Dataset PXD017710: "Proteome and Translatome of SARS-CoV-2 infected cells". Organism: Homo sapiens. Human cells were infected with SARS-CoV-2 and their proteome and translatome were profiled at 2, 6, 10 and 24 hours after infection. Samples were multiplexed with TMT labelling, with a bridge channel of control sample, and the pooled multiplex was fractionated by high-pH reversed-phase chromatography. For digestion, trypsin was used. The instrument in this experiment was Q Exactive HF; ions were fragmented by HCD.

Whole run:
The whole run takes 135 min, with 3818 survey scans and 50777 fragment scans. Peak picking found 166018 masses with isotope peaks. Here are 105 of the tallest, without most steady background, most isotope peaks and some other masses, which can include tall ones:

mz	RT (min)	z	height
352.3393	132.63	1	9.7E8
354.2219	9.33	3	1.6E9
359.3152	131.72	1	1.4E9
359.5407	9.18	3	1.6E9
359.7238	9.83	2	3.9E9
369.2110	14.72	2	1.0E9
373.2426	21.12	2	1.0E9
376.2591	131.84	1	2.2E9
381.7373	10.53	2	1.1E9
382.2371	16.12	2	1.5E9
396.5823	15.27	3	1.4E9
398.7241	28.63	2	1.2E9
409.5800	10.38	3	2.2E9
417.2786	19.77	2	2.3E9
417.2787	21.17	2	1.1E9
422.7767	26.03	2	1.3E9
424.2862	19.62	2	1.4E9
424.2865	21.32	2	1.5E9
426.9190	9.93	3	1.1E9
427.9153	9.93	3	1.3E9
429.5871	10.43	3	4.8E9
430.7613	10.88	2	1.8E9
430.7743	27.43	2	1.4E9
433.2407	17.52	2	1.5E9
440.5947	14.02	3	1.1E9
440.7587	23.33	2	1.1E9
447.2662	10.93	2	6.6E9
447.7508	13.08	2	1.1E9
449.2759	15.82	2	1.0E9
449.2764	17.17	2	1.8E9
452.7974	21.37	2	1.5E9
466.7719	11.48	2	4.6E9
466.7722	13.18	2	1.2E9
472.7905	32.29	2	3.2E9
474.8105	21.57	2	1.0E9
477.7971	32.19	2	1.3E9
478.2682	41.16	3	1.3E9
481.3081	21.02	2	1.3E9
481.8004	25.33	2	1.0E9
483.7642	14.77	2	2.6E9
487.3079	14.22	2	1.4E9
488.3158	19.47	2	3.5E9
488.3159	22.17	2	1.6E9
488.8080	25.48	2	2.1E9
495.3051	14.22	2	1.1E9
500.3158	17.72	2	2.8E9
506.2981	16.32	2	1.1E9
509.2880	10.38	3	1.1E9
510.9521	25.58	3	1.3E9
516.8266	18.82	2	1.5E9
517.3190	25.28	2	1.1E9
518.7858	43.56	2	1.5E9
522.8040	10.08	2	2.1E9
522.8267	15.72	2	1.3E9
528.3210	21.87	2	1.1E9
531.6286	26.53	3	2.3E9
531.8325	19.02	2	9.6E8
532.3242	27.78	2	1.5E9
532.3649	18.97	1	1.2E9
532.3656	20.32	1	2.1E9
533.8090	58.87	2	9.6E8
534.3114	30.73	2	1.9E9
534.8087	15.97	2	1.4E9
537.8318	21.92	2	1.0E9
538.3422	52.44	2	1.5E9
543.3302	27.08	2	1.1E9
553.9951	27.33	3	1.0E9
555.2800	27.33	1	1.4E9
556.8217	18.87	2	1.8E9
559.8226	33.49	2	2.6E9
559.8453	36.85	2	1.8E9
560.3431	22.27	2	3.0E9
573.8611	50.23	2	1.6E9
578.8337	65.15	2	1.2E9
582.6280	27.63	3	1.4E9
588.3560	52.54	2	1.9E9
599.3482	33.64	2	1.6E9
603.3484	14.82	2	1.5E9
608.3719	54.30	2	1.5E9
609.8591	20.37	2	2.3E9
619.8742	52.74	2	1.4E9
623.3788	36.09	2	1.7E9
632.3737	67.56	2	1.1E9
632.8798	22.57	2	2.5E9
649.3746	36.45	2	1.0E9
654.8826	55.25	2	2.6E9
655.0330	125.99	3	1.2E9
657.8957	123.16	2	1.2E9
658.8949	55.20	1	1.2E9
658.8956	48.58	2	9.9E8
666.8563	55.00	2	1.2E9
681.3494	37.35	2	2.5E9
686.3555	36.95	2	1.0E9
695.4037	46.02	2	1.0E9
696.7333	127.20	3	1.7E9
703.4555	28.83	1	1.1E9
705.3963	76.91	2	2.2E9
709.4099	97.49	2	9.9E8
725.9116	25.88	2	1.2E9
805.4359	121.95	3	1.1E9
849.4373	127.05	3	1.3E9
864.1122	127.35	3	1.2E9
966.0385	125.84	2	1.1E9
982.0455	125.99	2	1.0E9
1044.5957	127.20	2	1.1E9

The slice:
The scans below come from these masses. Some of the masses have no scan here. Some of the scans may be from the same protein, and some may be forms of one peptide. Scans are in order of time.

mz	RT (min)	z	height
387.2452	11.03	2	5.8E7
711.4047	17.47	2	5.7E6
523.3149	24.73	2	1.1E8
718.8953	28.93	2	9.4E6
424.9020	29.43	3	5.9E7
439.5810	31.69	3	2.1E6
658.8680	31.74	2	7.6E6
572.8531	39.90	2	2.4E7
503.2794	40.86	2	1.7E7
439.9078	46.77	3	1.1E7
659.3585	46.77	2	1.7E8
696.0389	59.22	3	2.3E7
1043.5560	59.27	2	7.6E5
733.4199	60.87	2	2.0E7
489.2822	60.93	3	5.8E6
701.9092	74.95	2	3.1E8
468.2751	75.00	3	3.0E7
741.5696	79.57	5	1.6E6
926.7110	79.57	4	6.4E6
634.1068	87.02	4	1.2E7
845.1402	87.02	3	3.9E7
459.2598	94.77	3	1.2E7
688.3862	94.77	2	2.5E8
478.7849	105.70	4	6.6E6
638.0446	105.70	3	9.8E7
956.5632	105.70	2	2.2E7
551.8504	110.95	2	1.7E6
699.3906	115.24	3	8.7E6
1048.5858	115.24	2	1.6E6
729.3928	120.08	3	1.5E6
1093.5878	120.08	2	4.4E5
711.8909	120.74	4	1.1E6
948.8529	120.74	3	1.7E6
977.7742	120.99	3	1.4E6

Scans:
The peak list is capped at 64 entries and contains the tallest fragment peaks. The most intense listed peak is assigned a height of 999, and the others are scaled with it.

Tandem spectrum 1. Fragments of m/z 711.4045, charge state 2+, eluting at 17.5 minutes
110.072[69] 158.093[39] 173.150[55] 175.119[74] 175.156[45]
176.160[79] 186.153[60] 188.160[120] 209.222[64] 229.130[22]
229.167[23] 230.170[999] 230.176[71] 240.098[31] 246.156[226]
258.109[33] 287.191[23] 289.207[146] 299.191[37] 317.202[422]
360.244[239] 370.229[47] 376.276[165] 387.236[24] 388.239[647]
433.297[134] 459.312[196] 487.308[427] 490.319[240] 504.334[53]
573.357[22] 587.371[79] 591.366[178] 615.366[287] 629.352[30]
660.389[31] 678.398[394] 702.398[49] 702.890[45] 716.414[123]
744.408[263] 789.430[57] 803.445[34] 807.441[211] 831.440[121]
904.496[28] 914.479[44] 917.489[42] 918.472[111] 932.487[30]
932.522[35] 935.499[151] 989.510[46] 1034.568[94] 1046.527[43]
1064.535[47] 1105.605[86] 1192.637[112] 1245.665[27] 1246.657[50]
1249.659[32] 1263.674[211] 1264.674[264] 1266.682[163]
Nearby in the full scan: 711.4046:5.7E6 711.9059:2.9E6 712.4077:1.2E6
Annotated peaks: 376.276 = y1 +K[+229.1629]; 433.297 = y2 +G; 490.319 = y3 +G; 591.366 = y4 +T; 678.398 = y5 +S; 807.441 = y6 +E; 935.499 = y7 +Q; 1034.568 = y8 +V; 1105.605 = y9 +A; 317.202 = b1 +[+229.1629]-S; 388.239 = b2 +A; 487.308 = b3 +V; 615.366 = b4 +Q; 744.408 = b5 +E; 831.440 = b6 +S; 932.487 = b7 +T; 989.510 = b8 +G; 1046.527 = b9 +G; 573.357 = y4-H2O; 660.389 = y5-H2O; 789.430 = y6-H2O; 917.489 = y7-H2O; 918.472 = y7-NH3; 370.229 = b2-H2O; 914.479 = b7-H2O; 289.207 = a1; 360.244 = a2; 459.312 = a3; 587.371 = a4; 716.414 = a5; 803.445 = a6; 904.496 = a7; 702.398 = p-H2O^2; 702.890 = p-NH3^2; 240.098 = internal QE-H2O; 258.109 = internal QE; 230.170 = tag ion
Leading candidate: [+229.1629]-SAVQESTGGK[+229.1629], confident
From: Chloride anion exchanger (SLC26A3, P40879)

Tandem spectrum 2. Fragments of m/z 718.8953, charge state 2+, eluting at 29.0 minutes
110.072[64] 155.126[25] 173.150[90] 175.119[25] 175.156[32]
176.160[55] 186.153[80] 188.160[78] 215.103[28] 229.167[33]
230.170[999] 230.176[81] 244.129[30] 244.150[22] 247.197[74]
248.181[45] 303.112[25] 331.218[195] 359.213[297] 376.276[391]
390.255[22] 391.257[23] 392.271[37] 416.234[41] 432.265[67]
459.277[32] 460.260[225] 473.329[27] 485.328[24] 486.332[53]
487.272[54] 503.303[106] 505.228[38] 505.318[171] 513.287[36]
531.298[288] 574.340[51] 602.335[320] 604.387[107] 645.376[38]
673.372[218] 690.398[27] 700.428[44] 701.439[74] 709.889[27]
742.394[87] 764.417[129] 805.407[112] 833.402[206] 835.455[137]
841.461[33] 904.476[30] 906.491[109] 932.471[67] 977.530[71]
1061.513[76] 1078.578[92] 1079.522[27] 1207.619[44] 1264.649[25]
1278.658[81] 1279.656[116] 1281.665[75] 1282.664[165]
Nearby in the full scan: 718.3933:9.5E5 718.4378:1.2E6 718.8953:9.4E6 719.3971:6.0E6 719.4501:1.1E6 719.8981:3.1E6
Annotated peaks: 376.276 = y1 +K[+229.1629]; 505.318 = y2 +E; 604.387 = y3 +V; 764.417 = y4 +C[+57.0215]; 835.455 = y5 +A; 906.491 = y6 +A; 977.530 = y7 +A; 1078.578 = y8 +T; 359.213 = b1 +[+229.1629]-E; 460.260 = b2 +T; 531.298 = b3 +A; 602.335 = b4 +A; 673.372 = b5 +A; 833.402 = b6 +C[+57.0215]; 932.471 = b7 +V; 1061.513 = b8 +E; 513.287 = b3-H2O; 331.218 = a1; 432.265 = a2; 503.303 = a3; 574.340 = a4; 645.376 = a5; 805.407 = a6; 904.476 = a7; 709.889 = p-H2O^2; 244.129 = internal TAA; 303.112 = internal AAC[+57.0215]; 230.170 = tag ion
Leading candidate: [+229.1629]-ETAAAC[+57.0215]VEK[+229.1629], confident
From: Translin (TSN, Q15631)

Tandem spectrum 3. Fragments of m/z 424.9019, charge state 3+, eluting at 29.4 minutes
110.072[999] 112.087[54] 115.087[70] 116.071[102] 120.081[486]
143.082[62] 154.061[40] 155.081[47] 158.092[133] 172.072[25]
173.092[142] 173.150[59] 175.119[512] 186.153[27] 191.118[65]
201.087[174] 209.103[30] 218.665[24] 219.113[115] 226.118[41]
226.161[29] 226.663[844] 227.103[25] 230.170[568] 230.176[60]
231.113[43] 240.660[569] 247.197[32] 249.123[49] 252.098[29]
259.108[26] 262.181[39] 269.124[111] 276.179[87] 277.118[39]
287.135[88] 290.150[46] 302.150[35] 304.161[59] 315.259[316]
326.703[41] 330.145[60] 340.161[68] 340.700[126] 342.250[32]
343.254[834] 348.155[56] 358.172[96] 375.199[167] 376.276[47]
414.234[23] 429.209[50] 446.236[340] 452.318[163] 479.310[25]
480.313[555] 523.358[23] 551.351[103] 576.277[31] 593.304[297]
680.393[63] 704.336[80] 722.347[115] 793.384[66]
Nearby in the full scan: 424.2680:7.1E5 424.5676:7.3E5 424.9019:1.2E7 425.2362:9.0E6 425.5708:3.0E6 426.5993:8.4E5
Annotated peaks: 175.119 = y1 +R; 304.161 = y2 +E; 375.199 = y3 +A; 446.236 = y4 +A; 593.304 = y5 +F; 722.347 = y6 +E; 793.384 = y7 +A; 343.254 = b1 +[+229.1629]-L; 480.313 = b2 +H; 240.660 = b2^2; 551.351 = b3 +A; 276.179 = b3^2; 680.393 = b4 +E; 340.700 = b4^2; 414.234 = b5^2 +F; 158.092 = y1-NH3; 287.135 = y2-NH3; 358.172 = y3-NH3; 429.209 = y4-NH3; 576.277 = y5-NH3; 704.336 = y6-H2O; 315.259 = a1; 452.318 = a2; 523.358 = a3; 115.087 = internal AA-CO; 143.082 = internal AA; 173.092 = internal AE-CO; 191.118 = internal FA-CO; 201.087 = internal AE; 209.103 = internal HA; 219.113 = internal FA; 249.123 = internal EF-CO; 259.108 = internal EF-H2O; 277.118 = internal EF; 290.150 = internal FAA; 330.145 = internal AEF-H2O; 348.155 = internal AEF; 110.072 = H immonium; 112.087 = R-NH3 immonium; 120.081 = F immonium; 230.170 = tag ion
Leading candidate: [+229.1629]-LHAEFAAER, confident
From: dCTP pyrophosphatase 1 (DCTPP1, Q9H773)

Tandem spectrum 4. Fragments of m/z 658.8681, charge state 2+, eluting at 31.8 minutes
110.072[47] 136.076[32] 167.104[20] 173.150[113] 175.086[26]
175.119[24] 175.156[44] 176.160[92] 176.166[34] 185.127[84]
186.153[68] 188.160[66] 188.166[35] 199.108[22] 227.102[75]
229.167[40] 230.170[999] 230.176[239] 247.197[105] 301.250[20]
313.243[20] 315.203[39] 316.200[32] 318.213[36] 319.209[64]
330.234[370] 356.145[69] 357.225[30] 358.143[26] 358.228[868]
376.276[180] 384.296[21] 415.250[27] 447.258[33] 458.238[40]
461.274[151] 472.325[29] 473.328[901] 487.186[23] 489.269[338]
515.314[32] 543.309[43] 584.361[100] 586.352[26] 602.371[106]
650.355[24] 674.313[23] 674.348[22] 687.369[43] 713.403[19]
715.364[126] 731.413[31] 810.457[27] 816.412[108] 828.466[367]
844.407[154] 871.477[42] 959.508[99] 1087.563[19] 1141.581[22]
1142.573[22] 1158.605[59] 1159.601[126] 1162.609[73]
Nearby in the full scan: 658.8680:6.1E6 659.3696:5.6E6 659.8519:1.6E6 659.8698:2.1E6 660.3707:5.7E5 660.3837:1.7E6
Annotated peaks: 376.276 = y1 +K[+229.1629]; 473.328 = y2 +P; 602.371 = y3 +E; 731.413 = y4 +E; 828.466 = y5 +P; 959.508 = y6 +M; 358.228 = b1 +[+229.1629]-Q; 489.269 = b2 +M; 715.364 = b4 +PE; 844.407 = b5 +E; 584.361 = y3-H2O; 713.403 = y4-H2O; 810.457 = y5-H2O; 330.234 = a1; 461.274 = a2; 687.369 = a4; 816.412 = a5; 650.355 = p-NH3^2; 199.108 = internal PE-CO; 227.102 = internal PE; 356.145 = internal PEE; 358.143 = internal MPE; 487.186 = internal MPEE; 230.170 = tag ion
Leading candidate: [+229.1629]-QMPEEPK[+229.1629], confident
From: SEC23-interacting protein (SEC23IP, Q9Y6Y8)

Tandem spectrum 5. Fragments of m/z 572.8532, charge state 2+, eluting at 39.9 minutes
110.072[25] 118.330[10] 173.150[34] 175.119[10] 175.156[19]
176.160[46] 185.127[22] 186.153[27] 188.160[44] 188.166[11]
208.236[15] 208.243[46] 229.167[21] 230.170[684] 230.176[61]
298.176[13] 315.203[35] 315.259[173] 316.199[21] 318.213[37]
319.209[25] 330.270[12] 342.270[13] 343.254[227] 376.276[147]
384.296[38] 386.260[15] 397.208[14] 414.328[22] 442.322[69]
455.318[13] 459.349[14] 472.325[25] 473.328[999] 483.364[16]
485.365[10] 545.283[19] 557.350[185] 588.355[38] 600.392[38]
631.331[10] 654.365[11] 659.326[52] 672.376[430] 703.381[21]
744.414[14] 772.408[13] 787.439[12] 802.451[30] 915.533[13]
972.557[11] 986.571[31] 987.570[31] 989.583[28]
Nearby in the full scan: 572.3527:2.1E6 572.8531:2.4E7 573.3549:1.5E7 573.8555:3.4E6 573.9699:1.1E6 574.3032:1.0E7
Annotated peaks: nothing assigned
Leading candidate: unknown

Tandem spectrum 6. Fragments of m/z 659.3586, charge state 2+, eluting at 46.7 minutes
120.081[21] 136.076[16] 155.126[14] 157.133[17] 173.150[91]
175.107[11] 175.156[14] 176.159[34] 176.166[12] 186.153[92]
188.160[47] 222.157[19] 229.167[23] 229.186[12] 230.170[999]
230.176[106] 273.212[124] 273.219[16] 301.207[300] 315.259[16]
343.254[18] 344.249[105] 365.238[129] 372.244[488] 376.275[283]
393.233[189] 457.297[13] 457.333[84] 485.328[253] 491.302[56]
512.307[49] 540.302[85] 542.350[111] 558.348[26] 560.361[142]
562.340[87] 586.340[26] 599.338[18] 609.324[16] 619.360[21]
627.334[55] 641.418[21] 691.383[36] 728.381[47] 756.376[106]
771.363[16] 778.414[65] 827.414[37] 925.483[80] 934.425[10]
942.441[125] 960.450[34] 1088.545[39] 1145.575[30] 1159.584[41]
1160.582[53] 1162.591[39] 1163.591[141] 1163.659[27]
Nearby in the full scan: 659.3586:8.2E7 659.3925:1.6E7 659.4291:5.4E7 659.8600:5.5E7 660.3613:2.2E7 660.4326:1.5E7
Annotated peaks: 376.275 = y1 +K[+229.1629]; 491.302 = y2 +D; 562.340 = y3 +A; 691.383 = y4 +E; 778.414 = y5 +S; 925.483 = y6 +F; 393.233 = b1 +[+229.1629]-Y; 540.302 = b2 +F; 627.334 = b3 +S; 756.376 = b4 +E; 827.414 = b5 +A; 942.441 = b6 +D; 609.324 = b3-H2O; 365.238 = a1; 512.307 = a2; 599.338 = a3; 728.381 = a4; 120.081 = F immonium; 136.076 = Y immonium; 230.170 = tag ion
Leading candidate: [+229.1629]-YFSEADK[+229.1629], confident
From: Inosine-5'-monophosphate dehydrogenase 2 (IMPDH2, P12268)

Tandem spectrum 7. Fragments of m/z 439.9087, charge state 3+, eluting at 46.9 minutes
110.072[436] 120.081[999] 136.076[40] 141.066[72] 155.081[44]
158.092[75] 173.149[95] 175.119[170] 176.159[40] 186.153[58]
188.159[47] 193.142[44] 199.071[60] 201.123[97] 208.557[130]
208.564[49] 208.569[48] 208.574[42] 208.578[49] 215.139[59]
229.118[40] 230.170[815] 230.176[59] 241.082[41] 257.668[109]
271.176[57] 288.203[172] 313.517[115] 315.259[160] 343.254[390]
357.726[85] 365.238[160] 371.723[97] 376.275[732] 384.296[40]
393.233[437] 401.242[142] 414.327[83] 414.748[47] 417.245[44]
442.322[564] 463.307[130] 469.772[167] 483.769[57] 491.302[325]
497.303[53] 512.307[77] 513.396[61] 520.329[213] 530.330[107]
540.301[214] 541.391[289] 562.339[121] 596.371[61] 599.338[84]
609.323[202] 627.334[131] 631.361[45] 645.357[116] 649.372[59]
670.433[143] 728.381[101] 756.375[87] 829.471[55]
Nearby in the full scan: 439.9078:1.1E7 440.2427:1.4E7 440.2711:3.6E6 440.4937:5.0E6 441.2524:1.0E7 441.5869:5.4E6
Same neutral mass as scan 6, at another charge and at about the same time. Recurring here: that scan's b1, b2, b3, b4, y1, y2 and y3.
Annotated peaks: 376.275 = y1 +K[+229.1629]; 491.302 = y2 +D; 562.339 = y3 +A; 393.233 = b1 +[+229.1629]-Y; 540.301 = b2 +F; 627.334 = b3 +S; 756.375 = b4 +E; 609.323 = b3-H2O; 365.238 = a1; 512.307 = a2; 599.338 = a3; 728.381 = a4; 120.081 = F immonium; 136.076 = Y immonium; 230.170 = tag ion
Leading candidate: [+229.1629]-YFSEADK[+229.1629], confident
From: Inosine-5'-monophosphate dehydrogenase 2 (IMPDH2, P12268)

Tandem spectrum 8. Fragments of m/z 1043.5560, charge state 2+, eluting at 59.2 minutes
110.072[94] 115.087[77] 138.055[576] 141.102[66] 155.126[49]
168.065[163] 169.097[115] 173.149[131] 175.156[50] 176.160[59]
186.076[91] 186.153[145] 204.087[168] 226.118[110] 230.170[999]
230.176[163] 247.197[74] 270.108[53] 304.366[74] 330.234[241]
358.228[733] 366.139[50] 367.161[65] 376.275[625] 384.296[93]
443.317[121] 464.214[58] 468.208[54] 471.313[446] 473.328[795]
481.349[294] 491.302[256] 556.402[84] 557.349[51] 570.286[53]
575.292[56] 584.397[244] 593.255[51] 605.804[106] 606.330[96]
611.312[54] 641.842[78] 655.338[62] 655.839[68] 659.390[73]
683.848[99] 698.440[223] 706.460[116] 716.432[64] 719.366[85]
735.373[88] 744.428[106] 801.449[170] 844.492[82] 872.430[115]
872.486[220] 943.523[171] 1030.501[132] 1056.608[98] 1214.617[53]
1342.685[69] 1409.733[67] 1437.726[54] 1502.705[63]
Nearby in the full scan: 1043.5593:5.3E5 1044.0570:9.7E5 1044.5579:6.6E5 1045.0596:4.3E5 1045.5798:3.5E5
Annotated peaks: 376.275 = y1 +K[+229.1629]; 491.302 = y2 +D; 606.330 = y3 +D; 735.373 = y4 +E; 872.430 = y5 +H; 1030.501 = y7 +GT; 1214.617 = y9 +AI; 1342.685 = y11 +GA; 1502.705 = y12 +C[+57.0215]; 358.228 = b1 +[+229.1629]-Q; 471.313 = b2 +L; 584.397 = b3 +L; 744.428 = b4 +C[+57.0215]; 801.449 = b5 +G; 872.486 = b6 +A; 943.523 = b7 +A; 1056.608 = b8 +I; 330.234 = a1; 443.317 = a2; 556.402 = a3; 716.432 = a4; 844.492 = a6; 110.072 = H immonium; 230.170 = tag ion
Leading candidate: [+229.1629]-QLLC[+57.0215]GAAIGTHEDDK[+229.1629], confident
From: Inosine-5'-monophosphate dehydrogenase 2 (IMPDH2, P12268)

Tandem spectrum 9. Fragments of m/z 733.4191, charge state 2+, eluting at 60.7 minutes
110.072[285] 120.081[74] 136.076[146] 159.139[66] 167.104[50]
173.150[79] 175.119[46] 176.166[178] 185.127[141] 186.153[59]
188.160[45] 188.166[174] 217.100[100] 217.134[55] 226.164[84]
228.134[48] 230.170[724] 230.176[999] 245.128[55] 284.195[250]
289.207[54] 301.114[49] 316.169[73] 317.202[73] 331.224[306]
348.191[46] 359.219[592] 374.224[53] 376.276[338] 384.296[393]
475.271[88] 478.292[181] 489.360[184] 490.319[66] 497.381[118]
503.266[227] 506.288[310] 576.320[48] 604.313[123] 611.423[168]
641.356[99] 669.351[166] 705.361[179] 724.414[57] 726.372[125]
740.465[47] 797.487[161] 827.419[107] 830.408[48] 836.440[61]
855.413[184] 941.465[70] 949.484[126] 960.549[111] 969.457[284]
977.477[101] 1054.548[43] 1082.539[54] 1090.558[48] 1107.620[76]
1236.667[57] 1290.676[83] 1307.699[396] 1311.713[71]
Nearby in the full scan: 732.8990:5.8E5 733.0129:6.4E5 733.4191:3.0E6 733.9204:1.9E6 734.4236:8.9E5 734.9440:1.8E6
Annotated peaks: 376.276 = y1 +K[+229.1629]; 489.360 = y2 +L; 317.202 = b1 +[+229.1629]-S; 374.224 = b2 +G; 503.266 = b3 +E; 604.313 = b4 +T; 830.408 = b6 +EP; 977.477 = b7 +F; 1090.558 = b8 +L; 289.207 = a1; 475.271 = a3; 576.320 = a4; 949.484 = a7; 724.414 = p-H2O^2; 120.081 = F immonium; 230.170 = tag ion
Leading candidate: [+229.1629]-SGETEPFLK[+229.1629], probable
From: B-cell CLL/lymphoma 9-like protein (BCL9L, Q86UU0)

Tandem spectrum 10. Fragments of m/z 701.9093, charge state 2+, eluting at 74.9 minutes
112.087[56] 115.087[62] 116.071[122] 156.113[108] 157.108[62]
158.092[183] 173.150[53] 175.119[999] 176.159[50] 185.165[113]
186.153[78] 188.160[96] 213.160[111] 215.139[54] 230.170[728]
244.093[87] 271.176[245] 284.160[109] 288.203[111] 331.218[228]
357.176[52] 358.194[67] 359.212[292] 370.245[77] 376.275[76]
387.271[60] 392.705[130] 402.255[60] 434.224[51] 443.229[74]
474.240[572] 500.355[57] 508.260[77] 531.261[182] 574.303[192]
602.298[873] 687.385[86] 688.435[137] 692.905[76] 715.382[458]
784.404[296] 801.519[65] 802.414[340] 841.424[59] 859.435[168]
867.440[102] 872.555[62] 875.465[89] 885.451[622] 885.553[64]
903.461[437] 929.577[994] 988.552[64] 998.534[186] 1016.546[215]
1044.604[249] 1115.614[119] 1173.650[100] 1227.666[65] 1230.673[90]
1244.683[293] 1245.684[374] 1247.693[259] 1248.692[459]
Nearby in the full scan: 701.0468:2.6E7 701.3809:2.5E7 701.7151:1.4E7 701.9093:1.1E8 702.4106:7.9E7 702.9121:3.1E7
Annotated peaks: 175.119 = y1 +R; 288.203 = y2 +L; 387.271 = y3 +V; 500.355 = y4 +I; 688.435 = y6 +ST; 801.519 = y7 +I; 872.555 = y8 +A; 929.577 = y9 +G; 1044.604 = y10 +D; 359.212 = b1 +[+229.1629]-E; 474.240 = b2 +D; 531.261 = b3 +G; 602.298 = b4 +A; 715.382 = b5 +I; 802.414 = b6 +S; 903.461 = b7 +T; 1016.546 = b8 +I; 1115.614 = b9 +V; 157.108 = y1-H2O; 158.092 = y1-NH3; 271.176 = y2-NH3; 370.245 = y3-NH3; 784.404 = b6-H2O; 885.451 = b7-H2O; 998.534 = b8-H2O; 331.218 = a1; 574.303 = a4; 687.385 = a5; 875.465 = a7; 988.552 = a8; 692.905 = p-H2O^2; 185.165 = internal IV-CO; 213.160 = internal IV; 215.139 = internal TI; 244.093 = internal DGA; 357.176 = internal DGAI; 112.087 = R-NH3 immonium; 230.170 = tag ion
Leading candidate: [+229.1629]-EDGAISTIVLR, confident
From: T-complex protein 1 subunit theta (CCT8, P50990)

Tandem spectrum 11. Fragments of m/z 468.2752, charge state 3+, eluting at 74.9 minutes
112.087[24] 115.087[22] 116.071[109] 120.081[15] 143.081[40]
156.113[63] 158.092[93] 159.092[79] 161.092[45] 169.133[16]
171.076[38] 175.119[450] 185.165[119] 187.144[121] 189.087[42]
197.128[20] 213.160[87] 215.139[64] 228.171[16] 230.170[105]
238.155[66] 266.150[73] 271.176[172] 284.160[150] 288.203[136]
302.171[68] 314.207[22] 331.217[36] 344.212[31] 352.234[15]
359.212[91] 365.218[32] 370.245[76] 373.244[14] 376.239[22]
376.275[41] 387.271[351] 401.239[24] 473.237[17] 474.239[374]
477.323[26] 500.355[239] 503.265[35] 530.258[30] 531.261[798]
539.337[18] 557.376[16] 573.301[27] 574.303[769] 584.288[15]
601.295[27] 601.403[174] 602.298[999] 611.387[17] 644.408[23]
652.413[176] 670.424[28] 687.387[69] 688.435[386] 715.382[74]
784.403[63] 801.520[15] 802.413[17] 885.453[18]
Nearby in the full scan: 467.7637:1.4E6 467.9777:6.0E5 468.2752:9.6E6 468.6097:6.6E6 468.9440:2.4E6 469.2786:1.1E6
The same neutral mass as scan 10, at another charge and at about the same time. The peaks in common include scan 10's b5, b6, y1, y2, y3, y4, y6 and y7.
Annotated peaks: 175.119 = y1 +R; 288.203 = y2 +L; 387.271 = y3 +V; 500.355 = y4 +I; 601.403 = y5 +T; 688.435 = y6 +S; 801.520 = y7 +I; 359.212 = b1 +[+229.1629]-E; 474.239 = b2 +D; 531.261 = b3 +G; 602.298 = b4 +A; 715.382 = b5 +I; 802.413 = b6 +S; 158.092 = y1-NH3; 271.176 = y2-NH3; 370.245 = y3-NH3; 670.424 = y6-H2O; 584.288 = b4-H2O; 784.403 = b6-H2O; 885.453 = b7-H2O; 331.217 = a1; 503.265 = a3; 574.303 = a4; 687.387 = a5; 161.092 = internal ST-CO; 171.076 = internal ST-H2O; 185.165 = internal IV-CO; 187.144 = internal TI-CO; 189.087 = internal ST; 197.128 = internal TI-H2O; 213.160 = internal IV; 215.139 = internal TI; 284.160 = internal IST-H2O; 302.171 = internal IST; 314.207 = internal TIV; 401.239 = internal STIV; 112.087 = R-NH3 immonium; 230.170 = tag ion
Leading candidate: [+229.1629]-EDGAISTIVLR, confident
From: T-complex protein 1 subunit theta (CCT8, P50990)

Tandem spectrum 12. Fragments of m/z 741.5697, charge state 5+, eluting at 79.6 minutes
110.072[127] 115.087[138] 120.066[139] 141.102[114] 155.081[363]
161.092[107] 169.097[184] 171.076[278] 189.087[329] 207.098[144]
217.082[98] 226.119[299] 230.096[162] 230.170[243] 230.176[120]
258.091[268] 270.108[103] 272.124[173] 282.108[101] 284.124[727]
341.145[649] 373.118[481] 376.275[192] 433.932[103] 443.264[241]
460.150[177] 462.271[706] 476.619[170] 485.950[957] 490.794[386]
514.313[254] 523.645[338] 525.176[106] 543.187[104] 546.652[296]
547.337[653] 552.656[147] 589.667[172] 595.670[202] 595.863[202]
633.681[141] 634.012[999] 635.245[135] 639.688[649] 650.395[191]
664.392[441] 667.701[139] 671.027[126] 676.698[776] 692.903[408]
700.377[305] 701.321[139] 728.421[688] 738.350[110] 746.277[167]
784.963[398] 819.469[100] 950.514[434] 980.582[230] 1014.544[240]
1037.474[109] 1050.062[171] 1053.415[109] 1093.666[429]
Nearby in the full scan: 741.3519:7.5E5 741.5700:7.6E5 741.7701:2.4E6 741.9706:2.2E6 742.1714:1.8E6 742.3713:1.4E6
Annotated peaks: 120.066 = y1 +T; 207.098 = y2 +S; 1053.415 = y10; 980.582 = b4; 490.794 = b4^2; 1093.666 = b5 +L; 547.337 = b5^2; 595.863 = b6^2 +P; 664.392 = b7^2 +H; 443.264 = b7^3; 692.903 = b8^2 +G; 462.271 = b8^3; 728.421 = b9^2 +A; 485.950 = b9^3; 784.963 = b10^2 +I; 523.645 = b10^3; 552.656 = b11^3 +S; 595.670 = b12^3 +E; 950.514 = b13^2 +D; 634.012 = b13^3; 1014.544 = b14^2 +Q; 676.698 = b14^3; 1050.062 = b15^2 +A; 700.377 = b15^3; 189.087 = y2-H2O; 819.469 = b11-H2O^2; 141.102 = internal PA-CO; 155.081 = internal GP; 169.097 = internal PA; 217.082 = internal SE; 226.119 = internal GPA; 230.096 = internal PC[+57.0215]-CO; 258.091 = internal PC[+57.0215]; 284.124 = internal PAD; 341.145 = internal GPAD; 373.118 = internal PC[+57.0215]D; 460.150 = internal PC[+57.0215]DS; 110.072 = H immonium; 230.170 = tag ion
Leading candidate: [+229.1629]-K[+229.1629]YTELPHGAISEDQAVGPADIPC[+57.0215]DSTGQTST, confident
From: dCTP pyrophosphatase 1 (DCTPP1, Q9H773)

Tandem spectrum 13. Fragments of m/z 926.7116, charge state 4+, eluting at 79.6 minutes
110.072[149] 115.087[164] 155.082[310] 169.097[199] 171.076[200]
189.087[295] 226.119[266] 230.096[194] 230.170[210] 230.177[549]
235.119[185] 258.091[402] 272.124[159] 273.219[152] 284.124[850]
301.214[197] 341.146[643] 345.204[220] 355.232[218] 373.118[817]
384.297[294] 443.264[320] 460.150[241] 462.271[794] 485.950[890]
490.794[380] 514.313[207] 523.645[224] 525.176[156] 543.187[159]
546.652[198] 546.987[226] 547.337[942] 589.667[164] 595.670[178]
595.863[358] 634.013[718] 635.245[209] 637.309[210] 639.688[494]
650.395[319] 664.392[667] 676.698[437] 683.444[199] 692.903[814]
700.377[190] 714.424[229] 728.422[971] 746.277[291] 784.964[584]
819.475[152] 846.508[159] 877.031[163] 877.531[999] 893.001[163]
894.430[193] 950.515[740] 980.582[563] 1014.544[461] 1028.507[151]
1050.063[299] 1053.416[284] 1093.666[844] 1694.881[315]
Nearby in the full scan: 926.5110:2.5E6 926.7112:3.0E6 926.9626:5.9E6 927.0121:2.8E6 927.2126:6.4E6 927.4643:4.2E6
Same neutral mass as scan 12, at another charge and at about the same time. Recurring here: scan 12's b12^3, b13^2, b13^3, b14^2, b14^3, b15^2, b15^3 and y10.
Annotated peaks: 1053.416 = y10; 980.582 = b4; 490.794 = b4^2; 1093.666 = b5 +L; 547.337 = b5^2; 595.863 = b6^2 +P; 664.392 = b7^2 +H; 443.264 = b7^3; 692.903 = b8^2 +G; 462.271 = b8^3; 728.422 = b9^2 +A; 485.950 = b9^3; 784.964 = b10^2 +I; 523.645 = b10^3; 893.001 = b12^2 +SE; 595.670 = b12^3; 950.515 = b13^2 +D; 634.013 = b13^3; 1014.544 = b14^2 +Q; 676.698 = b14^3; 1050.063 = b15^2 +A; 700.377 = b15^3; 189.087 = y2-H2O; 819.475 = b11-H2O^2; 155.082 = internal GP; 169.097 = internal PA; 226.119 = internal GPA; 230.096 = internal PC[+57.0215]-CO; 235.119 = internal PH; 258.091 = internal PC[+57.0215]; 284.124 = internal PAD; 341.146 = internal GPAD; 373.118 = internal PC[+57.0215]D; 460.150 = internal PC[+57.0215]DS; 110.072 = H immonium; 230.170 = tag ion
Leading candidate: [+229.1629]-K[+229.1629]YTELPHGAISEDQAVGPADIPC[+57.0215]DSTGQTST, probable
From: dCTP pyrophosphatase 1 (DCTPP1, Q9H773)

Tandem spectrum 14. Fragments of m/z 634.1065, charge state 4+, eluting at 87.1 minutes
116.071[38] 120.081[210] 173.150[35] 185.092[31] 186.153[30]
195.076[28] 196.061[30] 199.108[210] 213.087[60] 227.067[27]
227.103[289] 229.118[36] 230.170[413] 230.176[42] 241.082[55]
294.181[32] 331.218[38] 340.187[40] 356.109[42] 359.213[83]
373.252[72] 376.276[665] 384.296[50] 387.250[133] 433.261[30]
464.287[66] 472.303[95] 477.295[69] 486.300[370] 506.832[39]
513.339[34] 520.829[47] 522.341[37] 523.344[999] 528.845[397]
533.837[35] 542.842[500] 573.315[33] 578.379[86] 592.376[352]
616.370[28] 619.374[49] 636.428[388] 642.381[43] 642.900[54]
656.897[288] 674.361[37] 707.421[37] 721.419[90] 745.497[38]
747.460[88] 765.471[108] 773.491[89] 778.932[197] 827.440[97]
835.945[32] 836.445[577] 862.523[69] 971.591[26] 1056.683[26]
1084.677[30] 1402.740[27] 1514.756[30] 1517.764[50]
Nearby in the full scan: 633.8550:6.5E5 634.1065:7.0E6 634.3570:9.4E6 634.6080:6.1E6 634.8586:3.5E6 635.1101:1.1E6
Annotated peaks: 376.276 = y1 +K[+229.1629]; 523.344 = y2 +F; 636.428 = y3 +L; 765.471 = y4 +E; 862.523 = y5 +P; 359.213 = b1 +[+229.1629]-E; 773.491 = b3 +GK[+229.1629]; 387.250 = b3^2; 971.591 = b5 +PT; 486.300 = b5^2; 1084.677 = b6 +I; 542.842 = b6^2; 592.376 = b7^2 +V; 656.897 = b8^2 +E; 721.419 = b9^2 +E; 778.932 = b10^2 +D; 836.445 = b11^2 +D; 747.460 = y4-H2O; 477.295 = b5-H2O^2; 533.837 = b6-H2O^2; 827.440 = b11-H2O^2; 331.218 = a1; 745.497 = a3; 1056.683 = a6; 185.092 = internal DP-CO; 199.108 = internal PT; 213.087 = internal DP; 227.103 = internal PE; 229.118 = internal VE; 340.187 = internal PEL; 120.081 = F immonium; 230.170 = tag ion
Leading candidate: [+229.1629]-EGK[+229.1629]PTIVEEDDPELFK[+229.1629], confident
From: DnaJ homolog subfamily C member 8 (DNAJC8, O75937)

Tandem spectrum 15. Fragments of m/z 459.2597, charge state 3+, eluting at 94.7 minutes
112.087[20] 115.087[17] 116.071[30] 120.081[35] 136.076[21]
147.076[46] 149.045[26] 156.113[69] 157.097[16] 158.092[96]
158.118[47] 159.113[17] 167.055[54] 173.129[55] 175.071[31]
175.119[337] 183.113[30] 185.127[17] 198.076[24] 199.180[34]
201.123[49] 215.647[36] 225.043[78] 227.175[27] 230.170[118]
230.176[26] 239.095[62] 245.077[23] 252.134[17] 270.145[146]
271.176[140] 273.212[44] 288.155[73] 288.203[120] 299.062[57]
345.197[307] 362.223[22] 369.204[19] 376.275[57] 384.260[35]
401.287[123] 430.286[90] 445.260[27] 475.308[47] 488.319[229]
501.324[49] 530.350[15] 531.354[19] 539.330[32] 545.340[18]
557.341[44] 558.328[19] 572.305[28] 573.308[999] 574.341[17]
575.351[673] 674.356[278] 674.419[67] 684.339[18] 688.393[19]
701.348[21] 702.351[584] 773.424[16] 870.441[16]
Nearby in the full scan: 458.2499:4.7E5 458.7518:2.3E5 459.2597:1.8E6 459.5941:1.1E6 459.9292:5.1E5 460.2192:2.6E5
Annotated peaks: 175.119 = y1 +R; 288.203 = y2 +L; 401.287 = y3 +L; 488.319 = y4 +S; 575.351 = y5 +S; 674.419 = y6 +V; 345.197 = b1 +[+229.1629]-D; 573.308 = b3 +ID; 702.351 = b4 +E; 158.092 = y1-NH3; 271.176 = y2-NH3; 384.260 = y3-NH3; 557.341 = y5-H2O; 558.328 = y5-NH3; 684.339 = b4-H2O; 870.441 = b6-H2O; 430.286 = a2; 674.356 = a4; 147.076 = internal SS-CO; 173.129 = internal SL-CO; 175.071 = internal SS; 183.113 = internal SL-H2O; 199.180 = internal LL-CO; 201.123 = internal SL; 227.175 = internal LL; 245.077 = internal DE; 270.145 = internal SSL-H2O; 288.155 = internal SSL; 112.087 = R-NH3 immonium; 230.170 = tag ion
Leading candidate: [+229.1629]-DIDEVSSLLR, confident
From: T-complex protein 1 subunit theta (CCT8, P50990)

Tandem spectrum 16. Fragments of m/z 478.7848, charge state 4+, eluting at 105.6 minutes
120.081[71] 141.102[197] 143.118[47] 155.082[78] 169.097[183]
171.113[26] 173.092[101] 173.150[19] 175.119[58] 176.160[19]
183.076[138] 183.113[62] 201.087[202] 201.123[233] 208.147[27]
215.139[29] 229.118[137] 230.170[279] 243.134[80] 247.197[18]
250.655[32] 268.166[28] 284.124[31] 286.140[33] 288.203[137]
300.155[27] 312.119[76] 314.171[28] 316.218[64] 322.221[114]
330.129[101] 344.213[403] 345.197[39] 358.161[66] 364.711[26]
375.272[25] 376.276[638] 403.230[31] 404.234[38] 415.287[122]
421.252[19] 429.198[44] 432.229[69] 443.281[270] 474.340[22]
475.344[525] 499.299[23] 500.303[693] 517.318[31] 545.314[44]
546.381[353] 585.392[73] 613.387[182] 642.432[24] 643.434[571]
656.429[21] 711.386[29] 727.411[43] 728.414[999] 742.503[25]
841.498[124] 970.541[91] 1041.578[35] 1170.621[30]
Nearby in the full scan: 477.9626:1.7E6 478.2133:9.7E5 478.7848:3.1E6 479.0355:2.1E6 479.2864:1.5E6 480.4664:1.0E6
Annotated peaks: 376.276 = y1 +K[+229.1629]; 475.344 = y2 +V; 546.381 = y3 +A; 643.434 = y4 +P; 322.221 = y4^2; 742.503 = y5 +V; 344.213 = b1 +[+229.1629]-N; 443.281 = b2 +V; 500.303 = b3 +G; 613.387 = b4 +L; 728.414 = b5 +D; 841.498 = b6 +I; 970.541 = b7 +E; 1041.578 = b8 +A; 1170.621 = b9 +E; 711.386 = b5-NH3; 316.218 = a1; 415.287 = a2; 585.392 = a4; 141.102 = internal PA-CO; 143.118 = internal GL-CO; 169.097 = internal PA; 171.113 = internal GL; 173.092 = internal EA-CO; 183.076 = internal EA-H2O; 201.087 = internal EA; 201.123 = internal LD-CO; 215.139 = internal IE-CO; 229.118 = internal LD; 243.134 = internal IE; 268.166 = internal VPA; 286.140 = internal GLD; 300.155 = internal AEV; 312.119 = internal EAE-H2O; 314.171 = internal IEA; 330.129 = internal EAE; 358.161 = internal DIE; 429.198 = internal DIEA; 230.170 = tag ion
Leading candidate: [+229.1629]-NVGLDIEAEVPAVK[+229.1629], confident
From: T-complex protein 1 subunit theta (CCT8, P50990)

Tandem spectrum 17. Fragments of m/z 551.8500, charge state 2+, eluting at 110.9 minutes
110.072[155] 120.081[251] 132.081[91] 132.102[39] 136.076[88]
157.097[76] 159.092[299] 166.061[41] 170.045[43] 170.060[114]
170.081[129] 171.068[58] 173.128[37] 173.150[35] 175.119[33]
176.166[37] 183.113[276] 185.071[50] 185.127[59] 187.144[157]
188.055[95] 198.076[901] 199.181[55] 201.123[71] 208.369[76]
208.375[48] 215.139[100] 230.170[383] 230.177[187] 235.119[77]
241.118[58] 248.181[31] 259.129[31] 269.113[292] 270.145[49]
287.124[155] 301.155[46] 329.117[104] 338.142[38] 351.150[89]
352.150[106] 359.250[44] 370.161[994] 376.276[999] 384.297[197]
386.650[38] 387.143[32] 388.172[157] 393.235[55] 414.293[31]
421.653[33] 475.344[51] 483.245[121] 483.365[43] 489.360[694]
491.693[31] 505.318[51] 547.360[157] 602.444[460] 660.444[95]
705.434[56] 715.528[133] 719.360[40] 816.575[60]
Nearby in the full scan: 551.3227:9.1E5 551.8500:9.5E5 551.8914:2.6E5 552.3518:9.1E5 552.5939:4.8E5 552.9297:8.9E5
Annotated peaks: nothing assigned
Leading candidate: unidentified

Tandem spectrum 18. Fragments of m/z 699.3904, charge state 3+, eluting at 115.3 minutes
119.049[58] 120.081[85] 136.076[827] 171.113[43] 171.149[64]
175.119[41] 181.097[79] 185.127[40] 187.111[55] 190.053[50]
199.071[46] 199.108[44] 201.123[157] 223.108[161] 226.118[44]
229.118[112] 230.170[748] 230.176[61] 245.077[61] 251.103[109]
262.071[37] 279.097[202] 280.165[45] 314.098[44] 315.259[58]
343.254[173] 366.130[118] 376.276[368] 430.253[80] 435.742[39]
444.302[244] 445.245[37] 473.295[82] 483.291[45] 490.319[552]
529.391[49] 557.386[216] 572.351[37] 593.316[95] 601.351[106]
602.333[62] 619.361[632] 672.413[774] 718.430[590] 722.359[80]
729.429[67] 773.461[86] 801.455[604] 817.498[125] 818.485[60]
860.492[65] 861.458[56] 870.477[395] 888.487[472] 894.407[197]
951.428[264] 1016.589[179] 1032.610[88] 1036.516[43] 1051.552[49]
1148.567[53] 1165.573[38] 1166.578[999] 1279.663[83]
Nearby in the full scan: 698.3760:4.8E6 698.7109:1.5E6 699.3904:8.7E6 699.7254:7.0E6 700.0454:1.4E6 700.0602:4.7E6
Annotated peaks: 376.276 = y1 +K[+229.1629]; 490.319 = y2 +N; 619.361 = y3 +E; 718.430 = y4 +V; 817.498 = y5 +V; 343.254 = b1 +[+229.1629]-L; 444.302 = b2 +T; 557.386 = b3 +L; 672.413 = b4 +D; 801.455 = b5 +E; 888.487 = b6 +S; 1051.552 = b7 +Y; 1166.578 = b8 +D; 1279.663 = b9 +L; 473.295 = y2-NH3; 601.351 = y3-H2O; 602.333 = y3-NH3; 870.477 = b6-H2O; 1148.567 = b8-H2O; 315.259 = a1; 529.391 = a3; 773.461 = a5; 860.492 = a6; 201.123 = internal LD-CO; 223.108 = internal SY-CO; 229.118 = internal LD; 245.077 = internal DE; 251.103 = internal SY; 279.097 = internal YD; 366.130 = internal SYD; 136.076 = Y immonium; 230.170 = tag ion
Leading candidate: [+229.1629]-LTLDESYDLVVENK[+229.1629], confident
From: SEC23-interacting protein (SEC23IP, Q9Y6Y8)

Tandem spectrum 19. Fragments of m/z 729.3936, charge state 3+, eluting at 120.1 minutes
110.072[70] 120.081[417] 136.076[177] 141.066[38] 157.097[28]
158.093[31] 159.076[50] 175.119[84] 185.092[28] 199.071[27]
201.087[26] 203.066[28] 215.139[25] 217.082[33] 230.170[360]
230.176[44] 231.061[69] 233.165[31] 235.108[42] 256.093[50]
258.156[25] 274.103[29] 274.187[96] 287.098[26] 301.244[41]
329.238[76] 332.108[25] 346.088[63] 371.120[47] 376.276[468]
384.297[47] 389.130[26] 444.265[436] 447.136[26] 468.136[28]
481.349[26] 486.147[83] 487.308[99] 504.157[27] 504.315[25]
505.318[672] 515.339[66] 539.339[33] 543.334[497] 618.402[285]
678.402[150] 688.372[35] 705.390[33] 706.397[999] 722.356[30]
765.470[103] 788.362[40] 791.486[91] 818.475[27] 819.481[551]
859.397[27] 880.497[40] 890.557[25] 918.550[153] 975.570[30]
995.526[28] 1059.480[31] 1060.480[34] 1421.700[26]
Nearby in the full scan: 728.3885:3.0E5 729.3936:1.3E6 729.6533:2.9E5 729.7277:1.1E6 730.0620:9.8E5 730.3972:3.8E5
Annotated peaks: 376.276 = y1 +K[+229.1629]; 505.318 = y2 +E; 618.402 = y3 +I; 765.470 = y4 +F; 880.497 = y5 +D; 995.526 = y6 +D; 329.238 = b1 +[+229.1629]-V; 444.265 = b2 +D; 543.334 = b3 +V; 706.397 = b4 +Y; 819.481 = b5 +I; 918.550 = b6 +V; 975.570 = b7 +G; 1421.700 = b11; 487.308 = y2-H2O; 301.244 = a1; 515.339 = a3; 678.402 = a4; 791.486 = a5; 890.557 = a6; 141.066 = internal GT-H2O; 157.097 = internal VG; 159.076 = internal GT; 199.071 = internal TD-H2O; 203.066 = internal DD-CO; 217.082 = internal TD; 231.061 = internal DD; 256.093 = internal GTD-H2O; 274.103 = internal GTD; 332.108 = internal TDD; 346.088 = internal DDD; 389.130 = internal GTDD; 447.136 = internal TDDD; 120.081 = F immonium; 136.076 = Y immonium; 230.170 = tag ion
Leading candidate: [+229.1629]-VDVYIVGTDDDFIEK[+229.1629], confident
From: Chloride anion exchanger (SLC26A3, P40879)

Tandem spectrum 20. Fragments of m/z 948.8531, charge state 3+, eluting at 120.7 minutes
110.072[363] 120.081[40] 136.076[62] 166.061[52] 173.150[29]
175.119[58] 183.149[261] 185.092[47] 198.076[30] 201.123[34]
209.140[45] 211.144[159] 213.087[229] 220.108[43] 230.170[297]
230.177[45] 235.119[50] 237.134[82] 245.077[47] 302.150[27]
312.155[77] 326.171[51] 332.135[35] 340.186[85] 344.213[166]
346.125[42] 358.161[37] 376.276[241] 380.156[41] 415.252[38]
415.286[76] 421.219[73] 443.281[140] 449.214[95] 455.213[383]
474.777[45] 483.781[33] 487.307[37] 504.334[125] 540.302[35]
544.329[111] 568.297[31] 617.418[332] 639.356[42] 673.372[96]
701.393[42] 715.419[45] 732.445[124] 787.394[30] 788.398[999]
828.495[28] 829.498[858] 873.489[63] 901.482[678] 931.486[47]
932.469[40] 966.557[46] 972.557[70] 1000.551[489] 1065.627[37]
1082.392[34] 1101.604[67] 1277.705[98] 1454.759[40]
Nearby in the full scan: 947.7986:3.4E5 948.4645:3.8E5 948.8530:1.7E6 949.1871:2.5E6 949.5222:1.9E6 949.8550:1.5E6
Annotated peaks: 376.276 = y1 +K[+229.1629]; 504.334 = y2 +Q; 617.418 = y3 +L; 732.445 = y4 +D; 829.498 = y5 +P; 415.252 = y5^2; 966.557 = y6 +H; 483.781 = y6^2; 1065.627 = y7 +V; 1277.705 = y9 +PD; 639.356 = y9^2; 344.213 = b1 +[+229.1629]-N; 443.281 = b2 +V; 544.329 = b3 +T; 673.372 = b4 +E; 788.398 = b5 +D; 901.482 = b6 +L; 1000.551 = b7 +V; 1454.759 = b11; 487.307 = y2-NH3; 715.419 = y4-NH3; 474.777 = y6-H2O^2; 415.286 = a2; 873.489 = a6; 972.557 = a7; 183.149 = internal PI-CO; 185.092 = internal PD-CO; 201.123 = internal VT; 209.140 = internal VH-CO; 211.144 = internal PI; 213.087 = internal PD; 235.119 = internal HP; 237.134 = internal VH; 245.077 = internal ED; 312.155 = internal PDV; 326.171 = internal DIP; 340.186 = internal PIE; 346.125 = internal TED; 358.161 = internal EDL; 449.214 = internal PDVH; 455.213 = internal PIED; 568.297 = internal PIEDI; 110.072 = H immonium; 230.170 = tag ion
Leading candidate: [+229.1629]-NVTEDLVPIEDIPDVHPDLQK[+229.1629], confident
From: ATP-dependent RNA helicase DDX51 (DDX51, Q8N8A6)

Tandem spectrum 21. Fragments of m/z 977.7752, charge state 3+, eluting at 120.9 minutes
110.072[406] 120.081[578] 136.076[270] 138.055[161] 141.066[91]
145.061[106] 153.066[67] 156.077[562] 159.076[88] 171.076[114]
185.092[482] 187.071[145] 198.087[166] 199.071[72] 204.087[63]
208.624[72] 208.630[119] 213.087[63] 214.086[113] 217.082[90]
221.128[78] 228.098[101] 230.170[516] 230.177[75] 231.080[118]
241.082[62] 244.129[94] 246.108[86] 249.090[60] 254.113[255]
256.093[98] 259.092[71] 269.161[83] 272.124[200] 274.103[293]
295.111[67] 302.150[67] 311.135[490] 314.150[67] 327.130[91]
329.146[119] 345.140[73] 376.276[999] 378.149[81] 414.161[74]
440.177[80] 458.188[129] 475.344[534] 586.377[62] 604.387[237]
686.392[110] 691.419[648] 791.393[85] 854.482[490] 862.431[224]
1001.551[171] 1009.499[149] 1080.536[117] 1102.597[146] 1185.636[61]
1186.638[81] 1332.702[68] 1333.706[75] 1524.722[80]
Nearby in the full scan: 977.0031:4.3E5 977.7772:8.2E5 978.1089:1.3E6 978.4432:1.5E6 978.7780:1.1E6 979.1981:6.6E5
Annotated peaks: 376.276 = y1 +K[+229.1629]; 475.344 = y2 +V; 604.387 = y3 +E; 691.419 = y4 +S; 854.482 = y5 +Y; 1001.551 = y6 +F; 1102.597 = y7 +T; 185.092 = b2 +[+42.0106]-AA; 272.124 = b3 +S; 329.146 = b4 +G; 458.188 = b5 +E; 586.377 = y3-H2O; 1185.636 = y8-CH4SO; 1332.702 = y9-CH4SO; 254.113 = b3-H2O; 311.135 = b4-H2O; 440.177 = b5-H2O; 244.129 = a3; 141.066 = internal AS-H2O; 145.061 = internal SG; 159.076 = internal AS; 187.071 = internal GE; 199.071 = internal ES-H2O; 217.082 = internal ES; 228.098 = internal SGT-H2O; 231.080 = internal M[+15.9949]T-H2O; 241.082 = internal EE-H2O; 246.108 = internal SGT; 249.090 = internal M[+15.9949]T; 256.093 = internal SGE-H2O; 259.092 = internal EE; 274.103 = internal SGE; 295.111 = internal FM[+15.9949]; 345.140 = internal ASGE; 120.081 = F immonium; 136.076 = Y immonium; 230.170 = tag ion; 1186.638 = y8-CH4SO iso1; 1333.706 = y9-CH4SO iso1
Leading candidate: [+42.0106]-AASGESGTSGGGGSTEEAFM[+15.9949]TFYSEVK[+229.1629], probable
From: DnaJ homolog subfamily C member 8 (DNAJC8, O75937)

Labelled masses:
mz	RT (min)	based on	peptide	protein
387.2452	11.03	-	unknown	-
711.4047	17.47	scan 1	[+229.1629]-SAVQESTGGK[+229.1629]	SLC26A3
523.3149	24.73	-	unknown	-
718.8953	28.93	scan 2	[+229.1629]-ETAAAC[+57.0215]VEK[+229.1629]	TSN
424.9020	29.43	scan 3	[+229.1629]-LHAEFAAER	DCTPP1
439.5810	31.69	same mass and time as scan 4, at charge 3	[+229.1629]-QMPEEPK[+229.1629]	SEC23IP
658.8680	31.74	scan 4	[+229.1629]-QMPEEPK[+229.1629]	SEC23IP
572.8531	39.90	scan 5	unknown	-
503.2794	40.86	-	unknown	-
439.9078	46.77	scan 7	[+229.1629]-YFSEADK[+229.1629]	IMPDH2
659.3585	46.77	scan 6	[+229.1629]-YFSEADK[+229.1629]	IMPDH2
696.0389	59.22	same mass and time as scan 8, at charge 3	[+229.1629]-QLLC[+57.0215]GAAIGTHEDDK[+229.1629]	IMPDH2
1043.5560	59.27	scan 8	[+229.1629]-QLLC[+57.0215]GAAIGTHEDDK[+229.1629]	IMPDH2
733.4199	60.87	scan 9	[+229.1629]-SGETEPFLK[+229.1629]	BCL9L
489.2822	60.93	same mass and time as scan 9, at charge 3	[+229.1629]-SGETEPFLK[+229.1629]	BCL9L
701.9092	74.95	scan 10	[+229.1629]-EDGAISTIVLR	CCT8
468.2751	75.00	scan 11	[+229.1629]-EDGAISTIVLR	CCT8
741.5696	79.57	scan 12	[+229.1629]-K[+229.1629]YTELPHGAISEDQAVGPADIPC[+57.0215]DSTGQTST	DCTPP1
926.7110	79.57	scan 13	[+229.1629]-K[+229.1629]YTELPHGAISEDQAVGPADIPC[+57.0215]DSTGQTST	DCTPP1
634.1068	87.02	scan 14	[+229.1629]-EGK[+229.1629]PTIVEEDDPELFK[+229.1629]	DNAJC8
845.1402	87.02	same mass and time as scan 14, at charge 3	[+229.1629]-EGK[+229.1629]PTIVEEDDPELFK[+229.1629]	DNAJC8
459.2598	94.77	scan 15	[+229.1629]-DIDEVSSLLR	CCT8
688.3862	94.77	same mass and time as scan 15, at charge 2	[+229.1629]-DIDEVSSLLR	CCT8
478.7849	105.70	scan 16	[+229.1629]-NVGLDIEAEVPAVK[+229.1629]	CCT8
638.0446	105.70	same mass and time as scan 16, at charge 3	[+229.1629]-NVGLDIEAEVPAVK[+229.1629]	CCT8
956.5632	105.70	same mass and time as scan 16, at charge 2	[+229.1629]-NVGLDIEAEVPAVK[+229.1629]	CCT8
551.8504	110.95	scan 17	unknown	-
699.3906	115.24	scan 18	[+229.1629]-LTLDESYDLVVENK[+229.1629]	SEC23IP
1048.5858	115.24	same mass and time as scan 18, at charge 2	[+229.1629]-LTLDESYDLVVENK[+229.1629]	SEC23IP
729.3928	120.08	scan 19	[+229.1629]-VDVYIVGTDDDFIEK[+229.1629]	SLC26A3
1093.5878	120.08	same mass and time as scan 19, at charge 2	[+229.1629]-VDVYIVGTDDDFIEK[+229.1629]	SLC26A3
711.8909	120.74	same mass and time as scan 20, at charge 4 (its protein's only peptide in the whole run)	[+229.1629]-NVTEDLVPIEDIPDVHPDLQK[+229.1629]	DDX51 (rests on one peptide)
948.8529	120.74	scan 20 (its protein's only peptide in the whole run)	[+229.1629]-NVTEDLVPIEDIPDVHPDLQK[+229.1629]	DDX51 (rests on one peptide)
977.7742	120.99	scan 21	[+42.0106]-AASGESGTSGGGGSTEEAFM[+15.9949]TFYSEVK[+229.1629]	DNAJC8

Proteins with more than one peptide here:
- Scans 1 and 19: 2 peptides of Chloride anion exchanger (SLC26A3, P40879). These scans cover residues 400-409 and 679-693 of its 764 residues.
- Scans 3, 12 and 13: 2 peptides of dCTP pyrophosphatase 1 (DCTPP1, Q9H773). These scans cover residues 37-45 and 140-170 of its 170 residues.
- Scans 4 and 18: 2 peptides of SEC23-interacting protein (SEC23IP, Q9Y6Y8). These scans cover residues 624-644 of its 1000 residues.
- Scans 6, 7 and 8: 2 peptides of Inosine-5'-monophosphate dehydrogenase 2 (IMPDH2, P12268). These scans cover residues 243-257 and 430-436 of its 514 residues.
- Scans 10, 11, 15 and 16: 3 peptides of T-complex protein 1 subunit theta (CCT8, P50990). These scans cover residues 156-165, 368-378 and 477-490 of its 548 residues.
- Scans 14 and 21: 2 peptides of DnaJ homolog subfamily C member 8 (DNAJC8, O75937). These scans cover residues 2-28 and 144-159 of its 253 residues.